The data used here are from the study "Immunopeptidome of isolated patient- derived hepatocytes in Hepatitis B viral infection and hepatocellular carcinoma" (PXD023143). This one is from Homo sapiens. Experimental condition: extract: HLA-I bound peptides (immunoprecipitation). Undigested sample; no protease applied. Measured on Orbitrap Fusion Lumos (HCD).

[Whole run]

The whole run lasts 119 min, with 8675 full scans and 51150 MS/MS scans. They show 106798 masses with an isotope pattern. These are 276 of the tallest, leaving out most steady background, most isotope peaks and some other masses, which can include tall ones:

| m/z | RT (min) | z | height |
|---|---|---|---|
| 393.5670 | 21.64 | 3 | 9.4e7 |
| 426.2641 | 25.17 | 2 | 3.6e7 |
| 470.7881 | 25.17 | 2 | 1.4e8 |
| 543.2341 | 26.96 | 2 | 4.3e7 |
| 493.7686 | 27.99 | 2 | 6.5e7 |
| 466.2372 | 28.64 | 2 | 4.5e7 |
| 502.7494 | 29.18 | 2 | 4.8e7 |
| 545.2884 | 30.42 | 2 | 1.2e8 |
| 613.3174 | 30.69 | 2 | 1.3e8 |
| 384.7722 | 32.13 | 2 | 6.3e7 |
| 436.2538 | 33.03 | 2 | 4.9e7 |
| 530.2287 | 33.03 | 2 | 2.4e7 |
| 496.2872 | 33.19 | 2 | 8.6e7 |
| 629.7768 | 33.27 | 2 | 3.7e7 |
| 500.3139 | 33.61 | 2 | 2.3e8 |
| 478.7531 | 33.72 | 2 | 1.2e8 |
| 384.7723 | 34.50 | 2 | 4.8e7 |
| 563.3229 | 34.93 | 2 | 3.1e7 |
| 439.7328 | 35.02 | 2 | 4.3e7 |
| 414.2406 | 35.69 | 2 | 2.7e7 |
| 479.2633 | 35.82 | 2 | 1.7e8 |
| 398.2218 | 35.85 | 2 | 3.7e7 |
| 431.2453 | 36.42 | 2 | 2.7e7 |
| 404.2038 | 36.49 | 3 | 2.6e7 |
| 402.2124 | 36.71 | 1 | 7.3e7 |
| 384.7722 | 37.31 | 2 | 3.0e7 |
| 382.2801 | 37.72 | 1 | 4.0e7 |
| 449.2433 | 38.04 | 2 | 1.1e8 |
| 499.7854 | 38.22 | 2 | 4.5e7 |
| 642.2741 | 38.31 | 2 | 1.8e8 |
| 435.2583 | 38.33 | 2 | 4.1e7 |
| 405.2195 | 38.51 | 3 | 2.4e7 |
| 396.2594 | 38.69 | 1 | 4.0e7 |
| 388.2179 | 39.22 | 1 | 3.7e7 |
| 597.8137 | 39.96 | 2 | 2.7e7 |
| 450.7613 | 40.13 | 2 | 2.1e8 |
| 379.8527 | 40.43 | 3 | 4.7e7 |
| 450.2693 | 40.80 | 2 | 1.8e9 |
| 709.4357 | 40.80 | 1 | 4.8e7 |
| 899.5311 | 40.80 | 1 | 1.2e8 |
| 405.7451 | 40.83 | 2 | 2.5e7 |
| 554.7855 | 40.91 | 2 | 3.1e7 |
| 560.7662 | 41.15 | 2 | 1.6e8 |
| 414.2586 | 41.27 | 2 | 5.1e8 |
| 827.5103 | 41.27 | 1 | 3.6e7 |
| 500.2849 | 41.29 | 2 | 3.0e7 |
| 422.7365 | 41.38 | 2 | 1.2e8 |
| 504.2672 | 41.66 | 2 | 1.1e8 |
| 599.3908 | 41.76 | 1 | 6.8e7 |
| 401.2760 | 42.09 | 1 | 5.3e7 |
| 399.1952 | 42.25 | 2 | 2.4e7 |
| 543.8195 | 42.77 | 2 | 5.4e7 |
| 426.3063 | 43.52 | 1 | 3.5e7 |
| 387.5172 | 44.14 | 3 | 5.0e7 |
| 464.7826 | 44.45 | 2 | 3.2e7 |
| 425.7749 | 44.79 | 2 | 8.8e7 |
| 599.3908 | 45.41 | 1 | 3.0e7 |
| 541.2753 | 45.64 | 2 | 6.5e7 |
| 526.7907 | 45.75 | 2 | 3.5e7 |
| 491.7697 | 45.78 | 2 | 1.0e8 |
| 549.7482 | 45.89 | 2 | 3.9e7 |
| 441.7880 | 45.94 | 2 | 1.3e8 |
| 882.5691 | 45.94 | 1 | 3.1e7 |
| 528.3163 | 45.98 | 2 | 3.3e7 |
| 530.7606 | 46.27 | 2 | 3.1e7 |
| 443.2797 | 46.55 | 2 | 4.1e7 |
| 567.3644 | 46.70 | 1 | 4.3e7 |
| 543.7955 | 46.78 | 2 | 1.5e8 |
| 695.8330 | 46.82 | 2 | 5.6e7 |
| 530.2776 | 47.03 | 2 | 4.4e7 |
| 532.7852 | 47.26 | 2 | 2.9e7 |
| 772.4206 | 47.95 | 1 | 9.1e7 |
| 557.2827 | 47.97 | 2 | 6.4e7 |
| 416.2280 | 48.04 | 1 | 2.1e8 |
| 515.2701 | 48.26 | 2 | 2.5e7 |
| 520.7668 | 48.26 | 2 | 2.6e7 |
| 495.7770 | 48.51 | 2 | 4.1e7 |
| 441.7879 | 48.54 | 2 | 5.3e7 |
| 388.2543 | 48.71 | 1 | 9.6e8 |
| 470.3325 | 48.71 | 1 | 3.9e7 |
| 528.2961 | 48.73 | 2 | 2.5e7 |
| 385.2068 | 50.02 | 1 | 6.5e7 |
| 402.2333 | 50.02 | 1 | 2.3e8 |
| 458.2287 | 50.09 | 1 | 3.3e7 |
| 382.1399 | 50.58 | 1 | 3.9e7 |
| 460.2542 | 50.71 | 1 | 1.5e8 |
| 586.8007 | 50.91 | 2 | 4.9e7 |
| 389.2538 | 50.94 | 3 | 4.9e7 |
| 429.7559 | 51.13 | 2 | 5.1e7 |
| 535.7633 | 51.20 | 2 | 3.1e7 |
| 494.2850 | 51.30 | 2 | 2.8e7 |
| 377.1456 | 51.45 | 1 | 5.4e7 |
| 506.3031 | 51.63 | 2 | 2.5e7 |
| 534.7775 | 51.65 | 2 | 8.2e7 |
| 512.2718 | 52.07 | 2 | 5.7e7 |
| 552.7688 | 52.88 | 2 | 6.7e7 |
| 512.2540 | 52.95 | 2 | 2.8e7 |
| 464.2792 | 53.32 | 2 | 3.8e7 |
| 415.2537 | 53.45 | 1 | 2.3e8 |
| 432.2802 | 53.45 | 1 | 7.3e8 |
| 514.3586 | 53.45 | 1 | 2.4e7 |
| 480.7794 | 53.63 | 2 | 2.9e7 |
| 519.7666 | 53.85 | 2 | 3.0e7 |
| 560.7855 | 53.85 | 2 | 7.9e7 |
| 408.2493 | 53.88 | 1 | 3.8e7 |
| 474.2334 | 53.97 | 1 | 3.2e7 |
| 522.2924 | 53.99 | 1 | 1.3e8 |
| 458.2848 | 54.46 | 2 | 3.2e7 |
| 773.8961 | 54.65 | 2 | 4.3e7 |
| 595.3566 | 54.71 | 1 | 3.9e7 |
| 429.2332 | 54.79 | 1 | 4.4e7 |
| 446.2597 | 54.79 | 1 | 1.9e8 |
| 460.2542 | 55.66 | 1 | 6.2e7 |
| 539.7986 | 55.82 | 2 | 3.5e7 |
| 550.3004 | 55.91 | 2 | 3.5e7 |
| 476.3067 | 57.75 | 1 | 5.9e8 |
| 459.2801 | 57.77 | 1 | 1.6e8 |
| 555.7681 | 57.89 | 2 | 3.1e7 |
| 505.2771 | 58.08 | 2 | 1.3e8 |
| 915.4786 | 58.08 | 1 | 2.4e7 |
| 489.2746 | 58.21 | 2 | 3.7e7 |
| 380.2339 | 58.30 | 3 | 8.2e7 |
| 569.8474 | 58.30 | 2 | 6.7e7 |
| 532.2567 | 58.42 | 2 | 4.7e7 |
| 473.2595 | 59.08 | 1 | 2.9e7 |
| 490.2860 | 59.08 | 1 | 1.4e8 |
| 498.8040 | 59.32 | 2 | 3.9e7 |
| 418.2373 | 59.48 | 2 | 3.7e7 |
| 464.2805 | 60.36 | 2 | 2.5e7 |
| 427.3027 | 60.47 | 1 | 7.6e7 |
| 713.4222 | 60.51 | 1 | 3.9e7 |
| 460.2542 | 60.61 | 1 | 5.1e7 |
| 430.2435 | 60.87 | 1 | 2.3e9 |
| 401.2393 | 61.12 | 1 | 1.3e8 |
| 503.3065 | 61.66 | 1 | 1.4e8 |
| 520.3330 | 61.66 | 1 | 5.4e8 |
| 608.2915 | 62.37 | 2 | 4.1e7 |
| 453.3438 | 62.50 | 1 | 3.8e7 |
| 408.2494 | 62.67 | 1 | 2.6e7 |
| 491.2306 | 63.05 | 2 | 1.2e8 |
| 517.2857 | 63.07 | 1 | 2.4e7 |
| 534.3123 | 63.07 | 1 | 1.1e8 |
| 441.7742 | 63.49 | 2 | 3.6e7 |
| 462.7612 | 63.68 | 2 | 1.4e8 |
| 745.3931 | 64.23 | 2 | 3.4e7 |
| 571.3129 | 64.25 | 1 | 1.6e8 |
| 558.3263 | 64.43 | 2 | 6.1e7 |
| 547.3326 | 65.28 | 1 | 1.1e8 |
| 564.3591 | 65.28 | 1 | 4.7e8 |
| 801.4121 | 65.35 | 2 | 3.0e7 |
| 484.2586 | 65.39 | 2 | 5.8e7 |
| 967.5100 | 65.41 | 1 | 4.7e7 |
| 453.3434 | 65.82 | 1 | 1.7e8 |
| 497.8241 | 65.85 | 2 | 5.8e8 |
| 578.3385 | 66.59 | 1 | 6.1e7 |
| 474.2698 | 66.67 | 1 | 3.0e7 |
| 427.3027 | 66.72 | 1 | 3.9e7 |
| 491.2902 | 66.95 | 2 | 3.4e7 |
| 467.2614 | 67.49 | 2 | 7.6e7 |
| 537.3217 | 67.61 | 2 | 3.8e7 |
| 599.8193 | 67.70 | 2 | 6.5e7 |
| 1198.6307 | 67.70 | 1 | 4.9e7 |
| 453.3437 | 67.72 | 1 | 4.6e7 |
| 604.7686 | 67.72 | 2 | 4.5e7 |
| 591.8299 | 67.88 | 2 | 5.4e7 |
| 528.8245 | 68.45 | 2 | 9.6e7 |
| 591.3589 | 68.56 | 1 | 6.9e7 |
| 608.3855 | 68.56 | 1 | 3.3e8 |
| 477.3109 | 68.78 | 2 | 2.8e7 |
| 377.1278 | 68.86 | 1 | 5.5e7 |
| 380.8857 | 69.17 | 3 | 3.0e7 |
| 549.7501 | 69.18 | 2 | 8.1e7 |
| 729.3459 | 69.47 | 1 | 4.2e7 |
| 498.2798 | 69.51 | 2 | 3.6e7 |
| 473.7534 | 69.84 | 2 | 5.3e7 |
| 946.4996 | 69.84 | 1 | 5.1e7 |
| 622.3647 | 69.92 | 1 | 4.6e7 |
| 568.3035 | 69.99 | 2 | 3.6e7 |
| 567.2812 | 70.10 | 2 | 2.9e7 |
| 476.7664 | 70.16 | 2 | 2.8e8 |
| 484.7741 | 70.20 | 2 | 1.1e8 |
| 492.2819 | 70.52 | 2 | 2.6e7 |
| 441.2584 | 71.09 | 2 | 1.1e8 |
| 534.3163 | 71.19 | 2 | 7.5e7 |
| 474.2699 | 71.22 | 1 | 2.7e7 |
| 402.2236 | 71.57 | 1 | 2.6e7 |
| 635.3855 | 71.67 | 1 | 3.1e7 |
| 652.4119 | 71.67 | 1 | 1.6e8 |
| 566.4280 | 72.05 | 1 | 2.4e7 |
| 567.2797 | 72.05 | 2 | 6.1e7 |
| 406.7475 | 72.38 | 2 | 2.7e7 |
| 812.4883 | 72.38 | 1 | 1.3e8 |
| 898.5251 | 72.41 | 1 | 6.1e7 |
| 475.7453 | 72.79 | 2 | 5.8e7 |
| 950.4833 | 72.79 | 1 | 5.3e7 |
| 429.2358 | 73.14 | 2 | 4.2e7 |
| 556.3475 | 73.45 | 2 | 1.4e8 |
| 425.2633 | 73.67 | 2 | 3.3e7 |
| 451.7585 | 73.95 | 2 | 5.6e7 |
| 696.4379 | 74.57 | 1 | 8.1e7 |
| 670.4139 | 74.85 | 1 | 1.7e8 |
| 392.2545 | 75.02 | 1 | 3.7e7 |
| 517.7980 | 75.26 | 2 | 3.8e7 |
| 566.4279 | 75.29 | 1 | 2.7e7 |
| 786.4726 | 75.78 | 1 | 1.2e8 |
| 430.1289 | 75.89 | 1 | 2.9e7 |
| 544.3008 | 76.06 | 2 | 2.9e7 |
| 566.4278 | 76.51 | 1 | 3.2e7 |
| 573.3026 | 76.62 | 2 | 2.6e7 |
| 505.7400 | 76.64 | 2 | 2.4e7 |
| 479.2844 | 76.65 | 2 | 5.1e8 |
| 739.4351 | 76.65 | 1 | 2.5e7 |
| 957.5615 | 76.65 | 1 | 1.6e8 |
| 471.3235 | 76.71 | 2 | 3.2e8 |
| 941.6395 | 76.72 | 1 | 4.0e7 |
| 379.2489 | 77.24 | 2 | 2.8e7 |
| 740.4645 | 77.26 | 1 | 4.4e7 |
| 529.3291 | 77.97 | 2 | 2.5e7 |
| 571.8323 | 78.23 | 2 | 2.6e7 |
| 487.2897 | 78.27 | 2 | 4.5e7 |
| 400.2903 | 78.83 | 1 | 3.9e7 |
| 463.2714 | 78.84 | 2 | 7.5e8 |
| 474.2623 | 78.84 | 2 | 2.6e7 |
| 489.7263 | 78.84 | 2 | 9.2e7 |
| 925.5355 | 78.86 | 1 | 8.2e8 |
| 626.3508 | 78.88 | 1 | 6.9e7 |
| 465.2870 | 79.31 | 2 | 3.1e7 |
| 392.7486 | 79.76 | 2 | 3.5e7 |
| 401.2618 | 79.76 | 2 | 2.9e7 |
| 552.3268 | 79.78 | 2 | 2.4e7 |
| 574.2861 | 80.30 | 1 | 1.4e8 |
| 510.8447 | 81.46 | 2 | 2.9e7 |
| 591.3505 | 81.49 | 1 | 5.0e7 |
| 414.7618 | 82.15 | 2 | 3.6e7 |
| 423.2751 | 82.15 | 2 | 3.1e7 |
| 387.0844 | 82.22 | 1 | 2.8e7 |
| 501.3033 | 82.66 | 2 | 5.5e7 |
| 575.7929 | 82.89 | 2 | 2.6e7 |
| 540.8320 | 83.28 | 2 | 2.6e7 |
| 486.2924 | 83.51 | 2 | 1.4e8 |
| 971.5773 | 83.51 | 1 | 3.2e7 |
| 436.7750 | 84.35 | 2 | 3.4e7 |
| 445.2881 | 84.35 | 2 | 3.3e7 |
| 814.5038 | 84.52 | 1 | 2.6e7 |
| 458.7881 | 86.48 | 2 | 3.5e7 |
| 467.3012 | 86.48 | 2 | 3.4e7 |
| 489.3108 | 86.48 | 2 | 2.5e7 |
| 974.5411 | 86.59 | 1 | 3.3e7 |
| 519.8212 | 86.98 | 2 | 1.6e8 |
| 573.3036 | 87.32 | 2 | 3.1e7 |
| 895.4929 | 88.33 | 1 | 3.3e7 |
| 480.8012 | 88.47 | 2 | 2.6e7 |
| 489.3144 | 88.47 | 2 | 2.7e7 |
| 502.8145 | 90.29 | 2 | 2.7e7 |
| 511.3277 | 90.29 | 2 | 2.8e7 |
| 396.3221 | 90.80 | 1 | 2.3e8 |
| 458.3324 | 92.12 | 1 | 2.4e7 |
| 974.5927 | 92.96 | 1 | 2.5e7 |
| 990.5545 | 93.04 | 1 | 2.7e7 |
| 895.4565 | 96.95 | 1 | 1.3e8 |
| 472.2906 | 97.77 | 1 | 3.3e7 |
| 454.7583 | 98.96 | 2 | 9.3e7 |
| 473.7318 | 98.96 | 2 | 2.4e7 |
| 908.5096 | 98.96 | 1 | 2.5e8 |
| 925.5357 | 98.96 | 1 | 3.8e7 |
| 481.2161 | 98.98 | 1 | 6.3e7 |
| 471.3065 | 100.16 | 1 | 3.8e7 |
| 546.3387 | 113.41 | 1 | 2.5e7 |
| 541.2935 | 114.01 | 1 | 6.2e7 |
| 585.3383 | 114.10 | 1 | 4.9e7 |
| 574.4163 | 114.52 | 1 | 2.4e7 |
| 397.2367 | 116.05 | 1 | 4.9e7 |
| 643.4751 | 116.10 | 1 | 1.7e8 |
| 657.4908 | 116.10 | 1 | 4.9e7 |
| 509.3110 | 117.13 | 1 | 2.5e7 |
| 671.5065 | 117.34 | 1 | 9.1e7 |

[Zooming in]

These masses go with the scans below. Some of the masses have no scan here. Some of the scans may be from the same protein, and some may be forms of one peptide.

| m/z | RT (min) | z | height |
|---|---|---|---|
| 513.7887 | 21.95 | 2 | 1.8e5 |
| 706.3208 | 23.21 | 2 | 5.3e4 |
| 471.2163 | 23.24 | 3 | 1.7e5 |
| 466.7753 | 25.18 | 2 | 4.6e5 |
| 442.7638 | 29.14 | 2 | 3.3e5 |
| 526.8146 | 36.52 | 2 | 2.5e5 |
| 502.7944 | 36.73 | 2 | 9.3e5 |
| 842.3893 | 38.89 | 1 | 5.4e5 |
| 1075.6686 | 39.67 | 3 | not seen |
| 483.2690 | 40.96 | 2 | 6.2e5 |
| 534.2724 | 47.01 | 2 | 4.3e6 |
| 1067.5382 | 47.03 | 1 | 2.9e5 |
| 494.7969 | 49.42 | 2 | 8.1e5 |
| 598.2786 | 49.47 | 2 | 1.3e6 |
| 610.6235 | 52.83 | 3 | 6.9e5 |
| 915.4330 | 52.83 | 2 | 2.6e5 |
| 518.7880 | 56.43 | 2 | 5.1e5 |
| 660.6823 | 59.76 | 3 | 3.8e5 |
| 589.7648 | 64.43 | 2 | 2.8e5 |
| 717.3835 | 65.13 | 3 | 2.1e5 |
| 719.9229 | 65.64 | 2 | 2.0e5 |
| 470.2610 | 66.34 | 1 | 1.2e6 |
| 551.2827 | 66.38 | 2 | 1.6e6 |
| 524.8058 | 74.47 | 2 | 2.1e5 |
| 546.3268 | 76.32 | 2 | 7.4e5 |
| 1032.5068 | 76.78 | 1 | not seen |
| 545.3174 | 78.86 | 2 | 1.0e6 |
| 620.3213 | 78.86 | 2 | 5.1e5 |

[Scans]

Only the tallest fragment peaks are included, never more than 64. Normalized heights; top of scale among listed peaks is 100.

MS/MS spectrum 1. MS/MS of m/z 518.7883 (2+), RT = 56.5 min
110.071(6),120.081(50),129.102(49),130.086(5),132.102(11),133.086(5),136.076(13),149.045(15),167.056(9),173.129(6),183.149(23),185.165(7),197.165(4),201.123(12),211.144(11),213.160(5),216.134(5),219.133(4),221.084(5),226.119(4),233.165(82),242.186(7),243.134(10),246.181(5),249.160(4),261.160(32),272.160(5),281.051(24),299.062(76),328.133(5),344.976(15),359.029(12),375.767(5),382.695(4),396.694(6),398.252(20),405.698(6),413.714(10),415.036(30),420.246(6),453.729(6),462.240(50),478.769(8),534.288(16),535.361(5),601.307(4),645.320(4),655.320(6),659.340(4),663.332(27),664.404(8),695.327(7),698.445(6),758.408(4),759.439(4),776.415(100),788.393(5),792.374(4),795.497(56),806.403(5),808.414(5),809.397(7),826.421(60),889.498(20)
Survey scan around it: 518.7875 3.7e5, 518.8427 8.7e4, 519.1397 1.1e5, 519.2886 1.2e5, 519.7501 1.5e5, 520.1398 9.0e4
Fragment matches: 776.42 y7 | 233.17 a2 | 120.08 F immonium | 261.16 b2 | 663.33 y6 | 889.50 y8 | 534.29 y5 | 420.25 y4 | 246.18 y2 | 645.32 y6-H2O | 758.41 y7-H2O
Interpretation: FLLENSSKV (high)

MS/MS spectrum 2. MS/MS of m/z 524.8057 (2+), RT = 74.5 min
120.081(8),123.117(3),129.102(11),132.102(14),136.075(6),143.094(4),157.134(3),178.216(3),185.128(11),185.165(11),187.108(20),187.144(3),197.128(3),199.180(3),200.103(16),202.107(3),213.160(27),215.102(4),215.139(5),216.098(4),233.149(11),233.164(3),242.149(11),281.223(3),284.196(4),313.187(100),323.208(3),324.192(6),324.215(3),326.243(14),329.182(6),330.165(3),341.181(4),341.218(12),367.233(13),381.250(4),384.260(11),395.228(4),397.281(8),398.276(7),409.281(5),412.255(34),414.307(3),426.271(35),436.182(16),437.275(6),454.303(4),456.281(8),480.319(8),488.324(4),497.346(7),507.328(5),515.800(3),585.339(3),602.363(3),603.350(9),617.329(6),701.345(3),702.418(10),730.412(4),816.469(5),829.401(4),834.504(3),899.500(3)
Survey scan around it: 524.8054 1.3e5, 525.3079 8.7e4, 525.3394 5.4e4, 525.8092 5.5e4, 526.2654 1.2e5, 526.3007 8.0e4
Fragment matches: 187.11 a2 | 132.10 y1 | 233.15 y2 | 702.42 b6 | 603.35 b5 | 120.08 F immonium | 456.28 b4 | 329.18 y3-H2O | 215.14 y2-H2O | 215.10 b2 | 515.80 precursor-H2O^2+ | 330.17 y3-NH3 | 899.50 b8-H2O | 834.50 y7 | 585.34 b5-H2O
Interpretation: DVKIFVNTI (high)

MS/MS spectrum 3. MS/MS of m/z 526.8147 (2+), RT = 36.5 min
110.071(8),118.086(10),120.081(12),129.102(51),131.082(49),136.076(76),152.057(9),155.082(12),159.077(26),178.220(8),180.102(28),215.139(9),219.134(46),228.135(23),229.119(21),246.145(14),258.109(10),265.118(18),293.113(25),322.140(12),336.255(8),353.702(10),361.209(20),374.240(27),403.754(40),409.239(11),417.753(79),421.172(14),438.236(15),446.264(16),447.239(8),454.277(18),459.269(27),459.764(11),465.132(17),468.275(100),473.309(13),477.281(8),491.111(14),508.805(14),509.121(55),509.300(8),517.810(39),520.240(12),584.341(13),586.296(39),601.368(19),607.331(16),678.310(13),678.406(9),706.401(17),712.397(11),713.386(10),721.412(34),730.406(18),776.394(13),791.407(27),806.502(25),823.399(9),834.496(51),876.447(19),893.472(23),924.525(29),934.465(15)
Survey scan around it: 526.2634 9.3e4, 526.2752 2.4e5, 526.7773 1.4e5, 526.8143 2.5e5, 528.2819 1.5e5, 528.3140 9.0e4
Fragment matches: 468.28 b9^2+ | 417.75 b8^2+ | 834.50 b8 | 219.13 y2 | 517.81 precursor-H2O^2+ | 721.41 b7 | 924.53 y9 | 459.27 b9-H2O^2+ | 806.50 a8 | 361.21 b7^2+ | 446.26 y4 | 459.76 b9-NH3^2+ | 409.24 b8-NH3^2+ | 118.09 y1
Interpretation: KPRAPGNLTV (high)
Probably co-isolated: SAYEQVKQV, 2+, precursor 526.27. Ions: 159.08 b2 | 246.15 y2 | 322.14 b3 | 374.24 y3 | 473.31 y4 | 601.37 y5 | 678.31 b6 | 730.41 y6 | 893.47 y7 | 934.47 b8

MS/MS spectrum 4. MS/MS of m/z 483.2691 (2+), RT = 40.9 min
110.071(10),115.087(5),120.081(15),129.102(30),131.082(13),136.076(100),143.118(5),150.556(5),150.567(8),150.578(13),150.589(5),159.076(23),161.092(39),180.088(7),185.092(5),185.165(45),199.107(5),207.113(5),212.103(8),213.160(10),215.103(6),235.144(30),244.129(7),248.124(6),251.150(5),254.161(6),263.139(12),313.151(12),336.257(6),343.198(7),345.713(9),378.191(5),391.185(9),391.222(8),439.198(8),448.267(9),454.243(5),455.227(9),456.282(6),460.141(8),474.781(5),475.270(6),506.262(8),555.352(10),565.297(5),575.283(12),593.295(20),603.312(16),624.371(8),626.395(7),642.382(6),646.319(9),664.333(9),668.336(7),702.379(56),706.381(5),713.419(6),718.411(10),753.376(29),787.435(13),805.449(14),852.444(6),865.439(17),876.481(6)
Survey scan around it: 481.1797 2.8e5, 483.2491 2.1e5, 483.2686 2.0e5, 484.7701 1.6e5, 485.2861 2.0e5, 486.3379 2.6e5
Fragment matches: 136.08 Y immonium | 185.17 a2 | 161.09 y2 | 753.38 y7 | 805.45 b7 | 787.44 b7-H2O | 555.35 b5 | 213.16 b2 | 718.41 b6 | 506.26 internal-KDVY | 343.20 internal-VKD | 456.28 b4 | 852.44 y8 | 248.12 y3 | 876.48 b8
Interpretation: LVKDVYSAA (high)

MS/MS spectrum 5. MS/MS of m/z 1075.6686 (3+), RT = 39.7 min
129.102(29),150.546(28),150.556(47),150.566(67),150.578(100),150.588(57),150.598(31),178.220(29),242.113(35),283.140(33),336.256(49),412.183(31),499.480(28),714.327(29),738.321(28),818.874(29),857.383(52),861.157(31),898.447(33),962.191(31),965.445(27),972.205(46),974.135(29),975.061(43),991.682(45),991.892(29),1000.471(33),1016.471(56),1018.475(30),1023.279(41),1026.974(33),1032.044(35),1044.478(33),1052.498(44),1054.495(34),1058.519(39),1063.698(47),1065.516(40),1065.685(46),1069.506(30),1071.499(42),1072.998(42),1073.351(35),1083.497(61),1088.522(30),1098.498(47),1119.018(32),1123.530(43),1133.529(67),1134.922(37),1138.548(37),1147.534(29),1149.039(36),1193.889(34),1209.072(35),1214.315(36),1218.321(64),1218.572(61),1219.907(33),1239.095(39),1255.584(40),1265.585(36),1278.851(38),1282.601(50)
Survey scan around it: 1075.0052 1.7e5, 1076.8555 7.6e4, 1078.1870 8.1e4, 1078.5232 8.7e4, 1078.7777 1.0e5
Fragment matches: nothing assigned
Interpretation: no confident match

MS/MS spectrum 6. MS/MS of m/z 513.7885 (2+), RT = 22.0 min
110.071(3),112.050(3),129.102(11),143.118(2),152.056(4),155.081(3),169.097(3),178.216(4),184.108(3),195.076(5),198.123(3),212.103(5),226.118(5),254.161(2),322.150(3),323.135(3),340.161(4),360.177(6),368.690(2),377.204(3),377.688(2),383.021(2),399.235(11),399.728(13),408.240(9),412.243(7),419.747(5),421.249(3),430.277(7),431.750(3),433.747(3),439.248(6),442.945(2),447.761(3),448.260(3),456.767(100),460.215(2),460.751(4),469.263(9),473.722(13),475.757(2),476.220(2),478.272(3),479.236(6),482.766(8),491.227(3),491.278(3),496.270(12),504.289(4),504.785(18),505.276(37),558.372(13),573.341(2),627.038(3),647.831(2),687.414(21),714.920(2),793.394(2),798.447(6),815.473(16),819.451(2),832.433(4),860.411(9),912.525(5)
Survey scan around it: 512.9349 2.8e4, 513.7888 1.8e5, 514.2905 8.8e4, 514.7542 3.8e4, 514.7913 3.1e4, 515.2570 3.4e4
Fragment matches: 456.77 y8^2+ | 505.28 precursor-NH3^2+ | 687.41 y6 | 504.79 precursor-H2O^2+ | 815.47 y7 | 558.37 y5 | 399.73 y7-NH3^2+ | 399.24 y7-H2O^2+ | 408.24 y7^2+ | 469.26 b8^2+ | 430.28 y4 | 798.45 y7-NH3 | 212.10 b2 | 195.08 b2-NH3 | 226.12 internal-PQ | 912.53 y8 | 340.16 b3 | 460.75 b8-NH3^2+ | 322.15 b3-H2O | 448.26 y8-H2O^2+ 13C | 184.11 a2 | 447.76 y8-H2O^2+ | 377.20 b6^2+ | 323.14 b3-NH3 | 198.12 internal-PQ-CO | 433.75 b7^2+ | 368.69 b6-NH3^2+
Interpretation: NPQEKRLAA (high)

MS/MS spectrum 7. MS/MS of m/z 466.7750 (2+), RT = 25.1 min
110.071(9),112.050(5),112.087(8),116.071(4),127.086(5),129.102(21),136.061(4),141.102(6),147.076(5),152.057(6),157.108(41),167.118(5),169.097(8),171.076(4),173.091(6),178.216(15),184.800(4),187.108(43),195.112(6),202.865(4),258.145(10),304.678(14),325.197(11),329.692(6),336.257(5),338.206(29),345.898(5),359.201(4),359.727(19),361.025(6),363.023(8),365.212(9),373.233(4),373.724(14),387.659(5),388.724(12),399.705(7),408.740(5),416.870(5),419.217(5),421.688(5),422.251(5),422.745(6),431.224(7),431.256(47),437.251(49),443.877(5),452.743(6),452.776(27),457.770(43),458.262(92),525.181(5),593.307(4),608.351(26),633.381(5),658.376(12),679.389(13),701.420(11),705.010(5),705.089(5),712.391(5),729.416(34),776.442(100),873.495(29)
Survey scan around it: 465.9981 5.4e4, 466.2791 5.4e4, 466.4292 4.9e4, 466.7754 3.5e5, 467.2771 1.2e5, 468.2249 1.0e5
Fragment matches: 776.44 y8 | 458.26 precursor-NH3^2+ | 187.11 y2 | 457.77 precursor-H2O^2+ | 729.42 b7-NH3 | 338.21 b6^2+ | 608.35 y6 | 373.72 b7^2+ | 304.68 y6^2+ | 679.39 y7 | 658.38 b6-NH3 | 388.72 y8^2+ | 325.20 b3 | 258.15 y3 | 365.21 b7-NH3^2+ | 169.10 y2-H2O | 112.09 R-NH3 immonium | 195.11 internal-PP | 329.69 b6-NH3^2+ | 167.12 internal-PP-CO | 422.25 b4
Interpretation: RPAPPRAPA (high)

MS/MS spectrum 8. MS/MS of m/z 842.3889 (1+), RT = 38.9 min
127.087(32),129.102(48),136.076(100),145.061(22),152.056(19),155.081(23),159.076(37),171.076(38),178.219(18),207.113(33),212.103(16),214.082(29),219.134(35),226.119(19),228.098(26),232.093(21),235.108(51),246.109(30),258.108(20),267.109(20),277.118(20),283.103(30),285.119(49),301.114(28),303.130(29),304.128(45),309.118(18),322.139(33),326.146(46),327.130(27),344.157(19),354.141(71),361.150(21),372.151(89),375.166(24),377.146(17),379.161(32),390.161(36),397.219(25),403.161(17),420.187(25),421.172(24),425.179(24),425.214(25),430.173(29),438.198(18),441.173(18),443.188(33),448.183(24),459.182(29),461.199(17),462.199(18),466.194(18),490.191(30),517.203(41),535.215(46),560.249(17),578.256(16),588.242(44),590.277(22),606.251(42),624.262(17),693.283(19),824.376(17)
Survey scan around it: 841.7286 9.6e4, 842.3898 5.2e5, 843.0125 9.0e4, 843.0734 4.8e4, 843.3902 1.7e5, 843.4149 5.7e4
Fragment matches: 136.08 Y immonium | 235.11 b2 | 535.22 b6-H2O | 606.25 b7-H2O | 219.13 y2 | 322.14 b3 | 207.11 a2 | 379.16 b4 | 246.11 internal-SSA | 214.08 internal-SGS-H2O | 303.13 internal-ASGS | 228.10 internal-SSA-H2O | 448.18 b5-H2O | 590.28 y7-H2O | 232.09 internal-SGS | 361.15 b4-H2O | 693.28 b8-H2O | 438.20 a5 | 466.19 b5 | 624.26 b7 | 824.38 precursor-H2O
Interpretation: YASGSSASL (high)

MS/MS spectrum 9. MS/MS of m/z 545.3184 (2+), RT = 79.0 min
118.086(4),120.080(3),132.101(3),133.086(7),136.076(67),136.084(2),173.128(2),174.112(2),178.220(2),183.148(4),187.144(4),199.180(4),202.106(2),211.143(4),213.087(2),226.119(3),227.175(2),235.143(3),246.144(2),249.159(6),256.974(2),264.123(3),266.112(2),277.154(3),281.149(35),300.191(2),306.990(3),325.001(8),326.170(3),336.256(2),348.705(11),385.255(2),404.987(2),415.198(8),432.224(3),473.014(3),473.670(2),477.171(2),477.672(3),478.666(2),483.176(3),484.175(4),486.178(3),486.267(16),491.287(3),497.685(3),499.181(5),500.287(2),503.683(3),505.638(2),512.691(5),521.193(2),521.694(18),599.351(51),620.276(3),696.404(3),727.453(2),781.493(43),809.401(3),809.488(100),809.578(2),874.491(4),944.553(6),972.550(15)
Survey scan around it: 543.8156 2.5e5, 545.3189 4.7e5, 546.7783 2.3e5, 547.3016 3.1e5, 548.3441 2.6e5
Fragment matches: 809.49 b7 | 136.08 Y immonium | 599.35 b5 | 781.49 a7 | 281.15 y2 | 486.27 b4 | 972.55 b8 | 348.71 b6^2+ | 249.16 internal-IY-CO | 944.55 a8 | 118.09 y1 | 183.15 internal-LP-CO | 211.14 internal-LP | 696.40 b6 | 491.29 y4 | 277.15 internal-IY | 326.17 internal-DLP
Interpretation: RTLDLPIYV (high)

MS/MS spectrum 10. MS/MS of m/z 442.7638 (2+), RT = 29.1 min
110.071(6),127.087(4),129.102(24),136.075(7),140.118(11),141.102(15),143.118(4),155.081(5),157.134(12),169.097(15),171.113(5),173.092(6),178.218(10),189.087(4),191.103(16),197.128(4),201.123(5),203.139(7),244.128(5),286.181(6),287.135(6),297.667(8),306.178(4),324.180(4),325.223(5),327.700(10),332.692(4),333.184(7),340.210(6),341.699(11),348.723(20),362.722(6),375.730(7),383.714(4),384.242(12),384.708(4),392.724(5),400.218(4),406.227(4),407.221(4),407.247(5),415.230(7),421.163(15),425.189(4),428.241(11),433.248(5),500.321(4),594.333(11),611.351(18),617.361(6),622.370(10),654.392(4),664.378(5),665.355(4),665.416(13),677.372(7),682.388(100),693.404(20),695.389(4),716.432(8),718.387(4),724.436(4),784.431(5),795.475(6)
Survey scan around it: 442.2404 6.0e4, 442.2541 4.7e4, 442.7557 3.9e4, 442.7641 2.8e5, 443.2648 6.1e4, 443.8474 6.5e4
Fragment matches: 682.39 b7 | 611.35 b6 | 141.10 a2 | 169.10 b2 | 341.70 b7^2+ | 594.33 b6-NH3 | 297.67 b6-NH3^2+ | 716.43 y7 | 203.14 y2 | 415.23 internal-KSQA | 333.18 b7-NH3^2+ | 287.14 internal-SQA | 617.36 y6 | 795.48 b8 | 664.38 b7-H2O | 325.22 internal-PVK | 407.25 y8^2+ | 654.39 a7 | 332.69 b7-H2O^2+ | 197.13 internal-PV | 306.18 b6^2+ | 400.22 internal-SQAI | 665.36 b7-NH3
Interpretation: APVKSQAIA (high)

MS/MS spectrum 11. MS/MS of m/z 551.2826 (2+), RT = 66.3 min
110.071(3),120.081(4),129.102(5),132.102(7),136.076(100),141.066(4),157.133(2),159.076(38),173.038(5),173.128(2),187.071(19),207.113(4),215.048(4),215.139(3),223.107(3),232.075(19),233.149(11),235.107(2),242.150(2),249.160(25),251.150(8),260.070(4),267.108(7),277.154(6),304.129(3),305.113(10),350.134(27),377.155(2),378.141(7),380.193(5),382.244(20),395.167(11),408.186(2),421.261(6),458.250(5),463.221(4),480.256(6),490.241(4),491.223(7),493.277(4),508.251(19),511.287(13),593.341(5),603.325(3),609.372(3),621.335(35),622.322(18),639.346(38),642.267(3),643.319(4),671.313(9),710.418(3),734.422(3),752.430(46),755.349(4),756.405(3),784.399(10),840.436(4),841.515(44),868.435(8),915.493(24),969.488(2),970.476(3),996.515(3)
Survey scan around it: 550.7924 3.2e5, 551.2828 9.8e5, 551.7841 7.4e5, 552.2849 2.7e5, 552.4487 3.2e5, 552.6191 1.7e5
Fragment matches: 136.08 Y immonium | 752.43 y6 | 639.35 y5 | 159.08 a2 | 621.34 y5-H2O | 350.13 b3 | 249.16 internal-YI-CO | 915.49 y7 | 382.24 y3 | 508.25 internal-IQEH | 187.07 b2 | 622.32 y5-NH3 | 511.29 y4 | 395.17 internal-QEH | 251.15 internal-HL | 132.10 y1 | 267.11 internal-EH | 277.15 internal-YI | 458.25 y7^2+ | 380.19 internal-EHL | 493.28 y4-H2O | 207.11 internal-AY-CO | 463.22 b4 | 734.42 y6-H2O | 110.07 H immonium | 377.16 internal-QEH-H2O | 242.15 internal-IQ | 235.11 internal-AY
Interpretation: DAYIQEHLL (high)

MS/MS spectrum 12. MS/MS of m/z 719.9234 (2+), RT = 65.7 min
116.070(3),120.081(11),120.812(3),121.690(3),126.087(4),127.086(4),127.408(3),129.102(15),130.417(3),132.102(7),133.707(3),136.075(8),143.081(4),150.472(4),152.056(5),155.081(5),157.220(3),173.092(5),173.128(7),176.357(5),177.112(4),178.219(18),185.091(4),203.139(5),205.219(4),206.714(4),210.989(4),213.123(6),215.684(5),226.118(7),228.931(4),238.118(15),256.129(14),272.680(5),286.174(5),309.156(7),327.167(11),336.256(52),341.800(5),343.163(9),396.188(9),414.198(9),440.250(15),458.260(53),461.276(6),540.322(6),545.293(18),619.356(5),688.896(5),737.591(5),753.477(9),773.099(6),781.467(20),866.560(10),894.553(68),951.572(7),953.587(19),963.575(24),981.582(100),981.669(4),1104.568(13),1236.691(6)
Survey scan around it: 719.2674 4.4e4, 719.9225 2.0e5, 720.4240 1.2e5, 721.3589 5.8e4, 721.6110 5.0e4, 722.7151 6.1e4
Fragment matches: 981.58 b9 | 894.55 b8 | 458.26 y5 | 963.58 b9-H2O | 781.47 b7 | 953.59 a9 | 545.29 y6 | 440.25 y5-H2O | 238.12 internal-PGT-H2O | 256.13 internal-PGT | 327.17 internal-PGTA | 866.56 a8 | 343.16 internal-SPGT | 753.48 a7 | 132.10 y1 | 540.32 b5 | 203.14 y2 | 173.09 internal-TA | 155.08 internal-PG | 286.17 y3-H2O | 185.09 internal-SP | 143.08 b2 | 127.09 internal-PG-CO
Interpretation: AALQRQLLSPGTAL (high)

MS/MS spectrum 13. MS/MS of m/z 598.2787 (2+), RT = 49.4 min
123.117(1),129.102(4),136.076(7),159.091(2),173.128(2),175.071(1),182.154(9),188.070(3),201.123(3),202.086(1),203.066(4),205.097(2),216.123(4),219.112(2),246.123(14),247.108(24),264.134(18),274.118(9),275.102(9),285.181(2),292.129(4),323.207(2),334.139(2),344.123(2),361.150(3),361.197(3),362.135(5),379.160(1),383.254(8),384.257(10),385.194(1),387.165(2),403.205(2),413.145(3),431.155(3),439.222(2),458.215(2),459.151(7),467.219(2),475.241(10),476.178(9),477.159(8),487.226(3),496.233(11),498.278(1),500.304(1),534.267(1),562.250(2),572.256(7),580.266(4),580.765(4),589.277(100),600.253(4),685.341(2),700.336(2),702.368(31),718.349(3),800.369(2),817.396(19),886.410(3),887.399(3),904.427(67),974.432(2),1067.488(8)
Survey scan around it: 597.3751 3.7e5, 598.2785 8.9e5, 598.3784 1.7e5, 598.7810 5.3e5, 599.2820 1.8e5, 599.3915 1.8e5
Fragment matches: 904.43 y7 | 702.37 y5 | 817.40 y6 | 264.13 a2 | 496.23 b8^2+ | 475.24 y3 | 275.10 b2-NH3 | 274.12 b2-H2O | 476.18 b4-H2O | 477.16 b4-NH3 | 1067.49 y8 | 572.26 y4-NH3 | 136.08 Y immonium | 362.14 b3-NH3 | 203.07 internal-SD | 292.13 b2 | 886.41 y7-H2O | 361.20 y2 | 887.40 y7-NH3 | 487.23 b8-H2O^2+ | 361.15 b3-H2O | 685.34 y5-NH3 | 974.43 b8-NH3 | 159.09 W immonium | 800.37 y6-NH3 | 205.10 y1 | 458.22 y3-NH3 | 498.28 internal-INNR | 385.19 internal-NNR | 379.16 b3 | 175.07 internal-SD-CO
Interpretation: QYSDINNRW (high)

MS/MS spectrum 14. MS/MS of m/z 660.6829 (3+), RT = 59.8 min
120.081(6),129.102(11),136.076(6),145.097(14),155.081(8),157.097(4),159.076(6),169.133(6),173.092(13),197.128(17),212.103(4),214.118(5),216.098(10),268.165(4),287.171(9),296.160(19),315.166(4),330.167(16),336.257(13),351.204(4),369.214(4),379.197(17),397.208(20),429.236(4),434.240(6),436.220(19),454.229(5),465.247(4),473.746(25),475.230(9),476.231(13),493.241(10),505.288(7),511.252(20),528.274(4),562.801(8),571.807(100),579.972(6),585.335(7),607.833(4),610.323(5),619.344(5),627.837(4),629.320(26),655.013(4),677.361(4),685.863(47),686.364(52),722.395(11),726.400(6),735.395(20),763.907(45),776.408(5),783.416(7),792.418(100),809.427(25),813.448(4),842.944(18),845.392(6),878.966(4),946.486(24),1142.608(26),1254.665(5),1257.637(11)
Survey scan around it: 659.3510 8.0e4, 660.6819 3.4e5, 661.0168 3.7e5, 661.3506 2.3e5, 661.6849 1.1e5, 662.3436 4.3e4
Fragment matches: 571.81 y10^2+ | 792.42 y15^2+ | 686.36 y12^2+ 13C | 685.86 y12^2+ | 763.91 y14^2+ | 1142.61 y10 | 629.32 y11^2+ | 809.43 y7 | 473.75 y8^2+ | 946.49 y8 | 511.25 b6 | 735.40 y13^2+ | 397.21 b4 | 436.22 b5-H2O | 296.16 b3 | 842.94 y16^2+ | 197.13 a2 | 379.20 b4-H2O | 330.17 y3 | 145.10 internal-AT-CO | 173.09 internal-AT | 722.40 y6 | 1257.64 y11 | 129.10 internal-GV-CO | 216.10 internal-TGG | 493.24 b6-H2O | 155.08 internal-AT-H2O | 562.80 y10-H2O^2+ | 783.42 y15-H2O^2+ | 585.34 y5 | 159.08 internal-TG | 776.41 b15^2+ | 214.12 internal-GGV | 610.32 b7 | 454.23 b5 | 369.21 a4 | 268.17 a3 | 315.17 internal-TGGV | 429.24 y4 | 157.10 internal-GV
Interpretation: [Gln->pyro-Glu]-QIATGGVIDPVHSHRVPVD (high)

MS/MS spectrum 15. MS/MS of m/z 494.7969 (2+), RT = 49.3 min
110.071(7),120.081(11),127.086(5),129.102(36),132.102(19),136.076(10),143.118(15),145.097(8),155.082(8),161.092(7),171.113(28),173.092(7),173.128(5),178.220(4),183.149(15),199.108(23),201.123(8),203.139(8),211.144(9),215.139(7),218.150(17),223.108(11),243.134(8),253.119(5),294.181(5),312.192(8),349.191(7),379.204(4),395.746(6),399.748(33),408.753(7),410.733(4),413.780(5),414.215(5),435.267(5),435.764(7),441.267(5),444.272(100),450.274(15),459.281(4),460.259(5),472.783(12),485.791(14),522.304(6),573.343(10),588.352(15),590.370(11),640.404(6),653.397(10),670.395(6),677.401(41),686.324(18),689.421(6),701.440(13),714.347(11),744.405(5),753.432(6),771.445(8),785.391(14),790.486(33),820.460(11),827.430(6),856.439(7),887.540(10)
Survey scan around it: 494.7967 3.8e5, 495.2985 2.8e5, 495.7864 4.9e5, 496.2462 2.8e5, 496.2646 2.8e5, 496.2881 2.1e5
Fragment matches: 444.27 y8^2+ | 677.40 y6 | 790.49 y7 | 171.11 a2 | 199.11 b2 | 218.15 y2 | 183.15 internal-PL-CO | 450.27 b8^2+ | 485.79 precursor-H2O^2+ | 590.37 y5 | 887.54 y8 | 573.34 y5-NH3 | 211.14 internal-PL | 771.45 b7 | 312.19 b3 | 201.12 y2-NH3 | 349.19 y3 | 435.76 y8-NH3^2+ | 640.40 b6 | 753.43 b7-H2O | 670.40 internal-PLSKLM | 395.75 y7^2+ | 441.27 b8-H2O^2+ | 294.18 b3-H2O | 435.27 y8-H2O^2+ | 460.26 internal-SKLM
Interpretation: TPLSKLMKA (high)

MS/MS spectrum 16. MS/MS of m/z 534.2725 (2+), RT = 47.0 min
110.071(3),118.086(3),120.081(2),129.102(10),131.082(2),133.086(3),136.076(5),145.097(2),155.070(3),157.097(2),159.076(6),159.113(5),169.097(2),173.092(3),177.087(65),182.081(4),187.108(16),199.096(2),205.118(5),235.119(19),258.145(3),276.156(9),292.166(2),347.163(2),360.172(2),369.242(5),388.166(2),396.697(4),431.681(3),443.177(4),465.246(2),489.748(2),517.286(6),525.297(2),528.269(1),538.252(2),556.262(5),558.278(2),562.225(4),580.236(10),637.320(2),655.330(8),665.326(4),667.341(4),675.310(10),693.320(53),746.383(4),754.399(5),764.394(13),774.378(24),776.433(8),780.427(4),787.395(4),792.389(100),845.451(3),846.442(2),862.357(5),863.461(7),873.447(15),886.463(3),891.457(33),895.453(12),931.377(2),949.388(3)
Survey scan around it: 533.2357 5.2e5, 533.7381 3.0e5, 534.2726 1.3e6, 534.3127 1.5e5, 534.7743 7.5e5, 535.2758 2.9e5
Fragment matches: 792.39 b7 | 177.09 y2 | 693.32 b6 | 891.46 b8 | 774.38 b7-H2O | 235.12 b2 | 187.11 internal-VS | 873.45 b8-H2O | 764.39 a7 | 580.24 b5 | 675.31 b6-H2O | 276.16 y3 | 655.33 internal-PTEDLV | 863.46 a8 | 159.08 y2-H2O | 556.26 internal-PTEDL | 159.11 internal-VS-CO | 665.33 a6 | 443.18 internal-PTED | 396.70 b7^2+ | 562.23 b5-H2O | 110.07 H immonium | 258.15 y3-H2O | 489.75 b9^2+ | 347.16 b6^2+ | 169.10 internal-VS-H2O
Interpretation: HPTEDLVVSA (high)

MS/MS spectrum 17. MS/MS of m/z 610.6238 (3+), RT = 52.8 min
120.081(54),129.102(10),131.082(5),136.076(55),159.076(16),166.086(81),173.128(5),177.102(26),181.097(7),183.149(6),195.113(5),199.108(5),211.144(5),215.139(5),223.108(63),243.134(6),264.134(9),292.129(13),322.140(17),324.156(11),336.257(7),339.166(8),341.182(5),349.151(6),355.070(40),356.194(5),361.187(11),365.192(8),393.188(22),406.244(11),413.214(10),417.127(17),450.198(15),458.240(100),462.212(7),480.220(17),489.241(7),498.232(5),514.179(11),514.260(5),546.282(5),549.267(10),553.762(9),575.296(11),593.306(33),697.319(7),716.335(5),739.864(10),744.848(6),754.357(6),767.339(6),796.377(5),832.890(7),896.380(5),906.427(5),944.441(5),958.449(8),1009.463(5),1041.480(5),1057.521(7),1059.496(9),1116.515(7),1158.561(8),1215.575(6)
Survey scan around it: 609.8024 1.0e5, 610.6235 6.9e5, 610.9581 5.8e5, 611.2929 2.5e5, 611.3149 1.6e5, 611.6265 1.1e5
Fragment matches: 166.09 y1 | 223.11 y2 | 136.08 Y immonium | 120.08 F immonium | 322.14 b3 | 159.08 b2 | 450.20 b4 | 324.16 y3 | 549.27 b5 | 832.89 b15^2+ | 697.32 b12^2+ | 744.85 b13-H2O^2+ | 349.15 internal-GYQ | 131.08 a2 | 906.43 b8
Interpretation: TGYQVDKNKDDELTGF (high)

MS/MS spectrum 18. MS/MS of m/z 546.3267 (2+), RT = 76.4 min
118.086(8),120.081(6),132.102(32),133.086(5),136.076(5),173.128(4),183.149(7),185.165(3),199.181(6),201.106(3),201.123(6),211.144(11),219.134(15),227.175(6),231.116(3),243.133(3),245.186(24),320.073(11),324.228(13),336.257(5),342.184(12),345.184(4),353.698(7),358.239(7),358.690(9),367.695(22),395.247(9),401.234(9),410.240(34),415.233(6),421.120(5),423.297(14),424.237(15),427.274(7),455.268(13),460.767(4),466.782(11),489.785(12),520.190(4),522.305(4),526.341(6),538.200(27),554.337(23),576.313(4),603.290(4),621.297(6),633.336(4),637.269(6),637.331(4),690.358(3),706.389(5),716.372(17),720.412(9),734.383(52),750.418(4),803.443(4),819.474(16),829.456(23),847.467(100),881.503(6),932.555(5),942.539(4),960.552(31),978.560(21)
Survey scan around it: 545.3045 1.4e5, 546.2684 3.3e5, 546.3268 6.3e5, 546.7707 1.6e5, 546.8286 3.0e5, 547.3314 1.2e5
Fragment matches: 847.47 b8 | 734.38 b7 | 132.10 y1 | 960.55 b9 | 245.19 y2 | 829.46 b8-H2O | 367.70 b7^2+ | 978.56 y9 | 716.37 b7-H2O | 819.47 a8 | 424.24 b8^2+ | 324.23 b3 | 489.79 y9^2+ | 211.14 b2 | 358.69 b7-H2O^2+ | 183.15 a2 | 881.50 y8 | 415.23 b8-H2O^2+ | 621.30 internal-PLDHGT | 227.18 y2-H2O | 706.39 a7 | 932.56 a9 | 576.31 b5 | 942.54 b9-H2O | 633.34 b6 | 750.42 y7-H2O
Interpretation: IPLDHGTLLI (high)

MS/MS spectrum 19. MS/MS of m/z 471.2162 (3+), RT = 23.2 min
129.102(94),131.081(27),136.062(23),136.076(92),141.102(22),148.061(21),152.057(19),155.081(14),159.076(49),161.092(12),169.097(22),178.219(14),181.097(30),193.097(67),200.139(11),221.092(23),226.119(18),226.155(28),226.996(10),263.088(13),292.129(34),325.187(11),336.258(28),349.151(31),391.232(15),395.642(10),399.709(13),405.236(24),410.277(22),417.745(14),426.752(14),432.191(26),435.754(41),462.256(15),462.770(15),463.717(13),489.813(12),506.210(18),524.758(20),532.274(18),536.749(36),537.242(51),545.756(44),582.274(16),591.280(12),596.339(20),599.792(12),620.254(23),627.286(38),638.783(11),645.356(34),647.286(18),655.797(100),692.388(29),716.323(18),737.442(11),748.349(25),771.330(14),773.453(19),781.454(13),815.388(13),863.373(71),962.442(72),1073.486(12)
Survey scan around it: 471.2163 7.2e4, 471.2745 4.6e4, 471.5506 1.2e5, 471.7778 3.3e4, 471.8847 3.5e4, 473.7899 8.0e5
Fragment matches: 655.80 y11^2+ | 136.08 Y immonium | 962.44 y8 | 863.37 y7 | 193.10 internal-GY-CO | 537.24 y9-NH3^2+ | 159.08 b2 | 545.76 y9^2+ | 627.29 y10^2+ | 536.75 y9-H2O^2+ | 292.13 internal-YQ | 349.15 internal-GYQ | 131.08 a2 | 432.19 y7^2+ | 748.35 y6 | 620.25 y5 | 221.09 internal-GY | 148.06 y1 | 506.21 y4 | 647.29 y11-NH3^2+ | 263.09 y2
Interpretation: TGYQVDKNKDDE (high)

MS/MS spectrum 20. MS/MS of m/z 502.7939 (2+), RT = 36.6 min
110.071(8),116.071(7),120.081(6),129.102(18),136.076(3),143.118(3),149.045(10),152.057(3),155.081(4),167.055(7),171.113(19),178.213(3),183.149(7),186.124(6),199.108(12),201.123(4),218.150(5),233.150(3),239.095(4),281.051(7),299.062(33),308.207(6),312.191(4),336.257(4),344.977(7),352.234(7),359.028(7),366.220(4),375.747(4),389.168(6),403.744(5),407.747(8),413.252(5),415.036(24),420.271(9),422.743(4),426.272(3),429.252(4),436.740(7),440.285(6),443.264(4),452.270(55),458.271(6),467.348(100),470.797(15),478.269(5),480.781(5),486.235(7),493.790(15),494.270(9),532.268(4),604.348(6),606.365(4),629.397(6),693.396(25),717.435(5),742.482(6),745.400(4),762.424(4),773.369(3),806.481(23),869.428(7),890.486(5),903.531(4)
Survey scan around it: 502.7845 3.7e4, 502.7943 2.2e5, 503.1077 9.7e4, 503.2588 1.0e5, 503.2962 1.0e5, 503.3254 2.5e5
Against scan 15, this peptide measures about 15.99 Da heavier. Shared peaks include that scan's b2, b3 and y2. Moved by the same mass, divided by the ion's charge: that scan's b8^2+ to 458.27, y5 to 606.37, y6 to 693.40, y7 to 806.48, y7^2+ to 403.74.
Fragment matches: 452.27 y8^2+ | 693.40 y6 | 806.48 y7 | 171.11 a2 | 470.80 precursor-CH4SO^2+ | 493.79 precursor-H2O^2+ | 199.11 b2 | 420.27 y8-CH4SO^2+ | 742.48 y7-CH4SO | 629.40 y6-CH4SO | 458.27 b8^2+ | 218.15 y2 | 403.74 y7^2+ | 478.27 y4 | 903.53 y8 | 312.19 b3 | 443.26 y8-H2O^2+ | 201.12 y2-NH3 | 606.37 y5 | 426.27 internal-PLSK
Interpretation: TPLSKLM[Oxidation]KA (high)

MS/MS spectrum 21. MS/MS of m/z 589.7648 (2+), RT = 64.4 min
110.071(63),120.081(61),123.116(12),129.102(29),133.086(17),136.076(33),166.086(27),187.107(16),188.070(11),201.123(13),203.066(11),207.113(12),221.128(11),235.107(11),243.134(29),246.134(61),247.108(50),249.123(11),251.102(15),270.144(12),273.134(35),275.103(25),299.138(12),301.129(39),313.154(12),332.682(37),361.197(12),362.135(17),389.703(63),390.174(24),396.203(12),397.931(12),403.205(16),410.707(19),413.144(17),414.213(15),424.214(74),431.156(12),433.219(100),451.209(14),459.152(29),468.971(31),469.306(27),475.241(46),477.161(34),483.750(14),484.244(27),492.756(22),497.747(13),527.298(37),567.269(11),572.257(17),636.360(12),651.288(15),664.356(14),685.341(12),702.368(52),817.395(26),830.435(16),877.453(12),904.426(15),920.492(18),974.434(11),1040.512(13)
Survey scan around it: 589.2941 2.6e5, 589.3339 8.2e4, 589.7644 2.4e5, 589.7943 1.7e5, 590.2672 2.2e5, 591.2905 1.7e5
Relative to scan 13, this peptide measures about 17.03 Da lighter. Shared peaks include scan 13's y2, y3, y5, y6 and y7. Shifted by that mass: scan 13's b2 to 275.10, b3 to 362.14.
Fragment matches: 702.37 y5 | 247.11 a2 | 475.24 y3 | 477.16 b4 | 136.08 Y immonium | 459.15 b4-H2O | 817.40 y6 | 275.10 b2 | 362.14 b3 | 572.26 y4-NH3 | 904.43 y7 | 361.20 y2 | 685.34 y5-NH3 | 974.43 b8
Interpretation: [Gln->pyro-Glu]-QYSDINNRW (high)
Probably co-isolated: HYILHNSFF, 2+, precursor 589.29. Ions: 166.09 y1 | 301.13 b2 | 313.15 y2 | 414.21 b3 | 527.30 b4 | 651.29 y5 | 664.36 b5 | 877.45 y7

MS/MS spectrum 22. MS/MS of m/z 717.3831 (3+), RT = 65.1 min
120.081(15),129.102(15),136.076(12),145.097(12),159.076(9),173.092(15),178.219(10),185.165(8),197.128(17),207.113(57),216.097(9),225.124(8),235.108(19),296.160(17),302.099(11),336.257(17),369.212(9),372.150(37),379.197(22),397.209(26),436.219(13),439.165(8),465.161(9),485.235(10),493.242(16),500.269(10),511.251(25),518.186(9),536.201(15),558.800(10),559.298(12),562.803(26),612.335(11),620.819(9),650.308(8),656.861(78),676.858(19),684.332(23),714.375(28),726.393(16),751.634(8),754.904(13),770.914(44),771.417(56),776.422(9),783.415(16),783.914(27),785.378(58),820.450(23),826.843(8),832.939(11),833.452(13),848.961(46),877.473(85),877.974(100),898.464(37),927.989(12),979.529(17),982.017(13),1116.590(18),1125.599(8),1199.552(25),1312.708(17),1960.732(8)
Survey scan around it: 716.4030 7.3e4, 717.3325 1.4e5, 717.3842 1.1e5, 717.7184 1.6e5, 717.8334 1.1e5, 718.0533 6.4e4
Against scan 14, the neutral mass is about 170.10 Da heavier. Recurring here: that scan's b3, b4 and b6. Shifted by that mass, divided by the ion's charge: scan 14's y3 to 500.27 (y5 here), y7 to 979.53 (y9 here), y8 to 1116.59 (y10 here), y8^2+ to 558.80 (y10^2+ here), y10 to 1312.71 (y12 here).
Fragment matches: 877.97 y17^2+ 13C | 877.47 y17^2+ | 656.86 y12^2+ | 207.11 b2-H2O | 771.42 y14^2+ 13C | 848.96 y16^2+ | 770.91 y14^2+ | 714.38 y13^2+ | 397.21 b4 | 511.25 b6 | 820.45 y15^2+ | 379.20 b4-H2O | 1116.59 y10 | 979.53 y9 | 296.16 b3 | 197.13 a2 | 1312.71 y12 | 493.24 b6-H2O | 173.09 internal-AT | 436.22 b5-H2O | 927.99 y18^2+ | 559.30 y10^2+ 13C | 145.10 internal-AT-CO | 500.27 y5 | 558.80 y10^2+ | 159.08 internal-TG | 620.82 b13-H2O^2+ | 216.10 internal-TGG | 369.21 a4 | 225.12 b2
Interpretation: [Gln->pyro-Glu]-QIATGGVIDPVHSHRVPVDVA (high)

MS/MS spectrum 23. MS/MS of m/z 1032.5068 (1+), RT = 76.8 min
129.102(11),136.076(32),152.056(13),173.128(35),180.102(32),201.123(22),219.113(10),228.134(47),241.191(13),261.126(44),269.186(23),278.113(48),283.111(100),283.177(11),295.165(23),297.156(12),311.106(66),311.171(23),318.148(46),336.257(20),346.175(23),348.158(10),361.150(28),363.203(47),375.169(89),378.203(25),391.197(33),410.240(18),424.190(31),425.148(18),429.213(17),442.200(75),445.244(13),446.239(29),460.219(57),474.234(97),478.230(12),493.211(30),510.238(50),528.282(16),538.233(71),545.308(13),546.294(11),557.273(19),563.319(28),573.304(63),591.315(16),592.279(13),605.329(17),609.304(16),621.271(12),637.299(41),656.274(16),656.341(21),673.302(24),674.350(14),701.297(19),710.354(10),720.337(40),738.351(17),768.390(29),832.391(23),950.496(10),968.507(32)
Fragment matches: 375.17 internal-GGLM[Oxidation] | 442.20 y3 | 573.30 b6-H2O | 460.22 b5-H2O | 278.11 internal-YGG | 228.13 internal-GGL | 318.15 internal-GLM[Oxidation] | 720.34 b7-H2O | 173.13 a2 | 391.20 internal-YGGL | 136.08 Y immonium | 968.51 precursor-CH4SO | 424.19 y3-H2O | 768.39 y7-CH4SO | 563.32 a6 | 378.20 y3-CH4SO | 295.17 y2 | 832.39 y7 | 201.12 b2 | 605.33 y6-CH4SO | 738.35 b7 | 591.32 b6 | 674.35 b7-CH4SO | 478.23 b5 | 710.35 a7
Interpretation: TVYGGLM[Oxidation]YI (high)

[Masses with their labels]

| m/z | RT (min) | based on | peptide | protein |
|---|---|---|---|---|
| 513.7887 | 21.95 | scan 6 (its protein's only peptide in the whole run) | NPQEKRLAA | EFNA1 (rests on one peptide) |
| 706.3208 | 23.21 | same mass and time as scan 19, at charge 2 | TGYQVDKNKDDE | CSTA |
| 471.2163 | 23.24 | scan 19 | TGYQVDKNKDDE | CSTA |
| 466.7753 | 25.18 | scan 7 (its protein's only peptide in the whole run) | RPAPPRAPA | PARP10 (rests on one peptide) |
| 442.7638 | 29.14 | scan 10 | APVKSQAIA | ALKBH3 |
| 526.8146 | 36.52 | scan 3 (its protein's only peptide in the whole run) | KPRAPGNLTV | IL4R (rests on one peptide) |
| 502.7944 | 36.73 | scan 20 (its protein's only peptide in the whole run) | TPLSKLM[Oxidation]KA | SUMO3 (or a close relative) (rests on one peptide) |
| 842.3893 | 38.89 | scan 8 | YASGSSASL | PLEC |
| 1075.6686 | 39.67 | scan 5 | not assigned | - |
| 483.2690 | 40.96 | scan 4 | LVKDVYSAA | IVNS1ABP |
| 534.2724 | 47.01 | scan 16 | HPTEDLVVSA | COPA |
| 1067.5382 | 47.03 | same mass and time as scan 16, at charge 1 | HPTEDLVVSA | COPA |
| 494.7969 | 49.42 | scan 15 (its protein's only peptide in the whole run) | TPLSKLMKA | SUMO3 (or a close relative) (rests on one peptide) |
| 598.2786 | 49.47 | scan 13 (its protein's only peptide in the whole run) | QYSDINNRW | SPTBN2 (rests on one peptide) |
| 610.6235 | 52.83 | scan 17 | TGYQVDKNKDDELTGF | CSTA |
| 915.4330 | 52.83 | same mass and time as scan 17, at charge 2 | TGYQVDKNKDDELTGF | CSTA |
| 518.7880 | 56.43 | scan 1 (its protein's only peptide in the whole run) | FLLENSSKV | FCHSD2 (rests on one peptide) |
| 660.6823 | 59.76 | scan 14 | [Gln->pyro-Glu]-QIATGGVIDPVHSHRVPVD | PLEC (or a close relative) |
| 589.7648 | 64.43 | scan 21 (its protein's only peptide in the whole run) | [Gln->pyro-Glu]-QYSDINNRW | SPTBN2 (rests on one peptide) |
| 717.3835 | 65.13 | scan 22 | [Gln->pyro-Glu]-QIATGGVIDPVHSHRVPVDVA | PLEC (or a close relative) |
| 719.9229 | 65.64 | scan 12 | AALQRQLLSPGTAL | PLEC |
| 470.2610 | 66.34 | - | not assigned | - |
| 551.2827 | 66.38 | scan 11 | DAYIQEHLL | IVNS1ABP |
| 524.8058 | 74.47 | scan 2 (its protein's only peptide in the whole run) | DVKIFVNTI | PKHD1L1 (rests on one peptide) |
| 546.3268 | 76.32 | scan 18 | IPLDHGTLLI | ALKBH3 |
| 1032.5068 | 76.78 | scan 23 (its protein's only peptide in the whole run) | TVYGGLM[Oxidation]YI | KLHL9 (rests on one peptide) |
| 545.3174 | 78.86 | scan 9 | RTLDLPIYV | COPA |
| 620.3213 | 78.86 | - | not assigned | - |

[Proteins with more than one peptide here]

- Scans 4 and 11: 2 peptides of Influenza virus NS1A-binding protein (IVNS1ABP, Q9Y6Y0). These scans cover residues 101-109 and 154-162 of its 642 residues.
- Scans 8, 12, 14 and 22: 4 peptides of Plectin (PLEC, Q15149). These scans cover residues 2851-2864, 2946-2966 and 4668-4676 of its 4684 residues. 2 of the peptides could also come from a close relative.
- Scans 9 and 16: 2 peptides of Coatomer subunit alpha (COPA, P53621). These scans cover residues 144-153 and 562-570 of its 1224 residues.
- Scans 10 and 18: 2 peptides of Alpha-ketoglutarate-dependent dioxygenase alkB homolog 3 (ALKBH3, Q96Q83). These scans cover residues 16-24 and 237-246 of its 286 residues.
- Scans 17 and 19: 2 peptides of Cystatin-A (CSTA, P01040). These scans cover residues 83-98 of its 98 residues.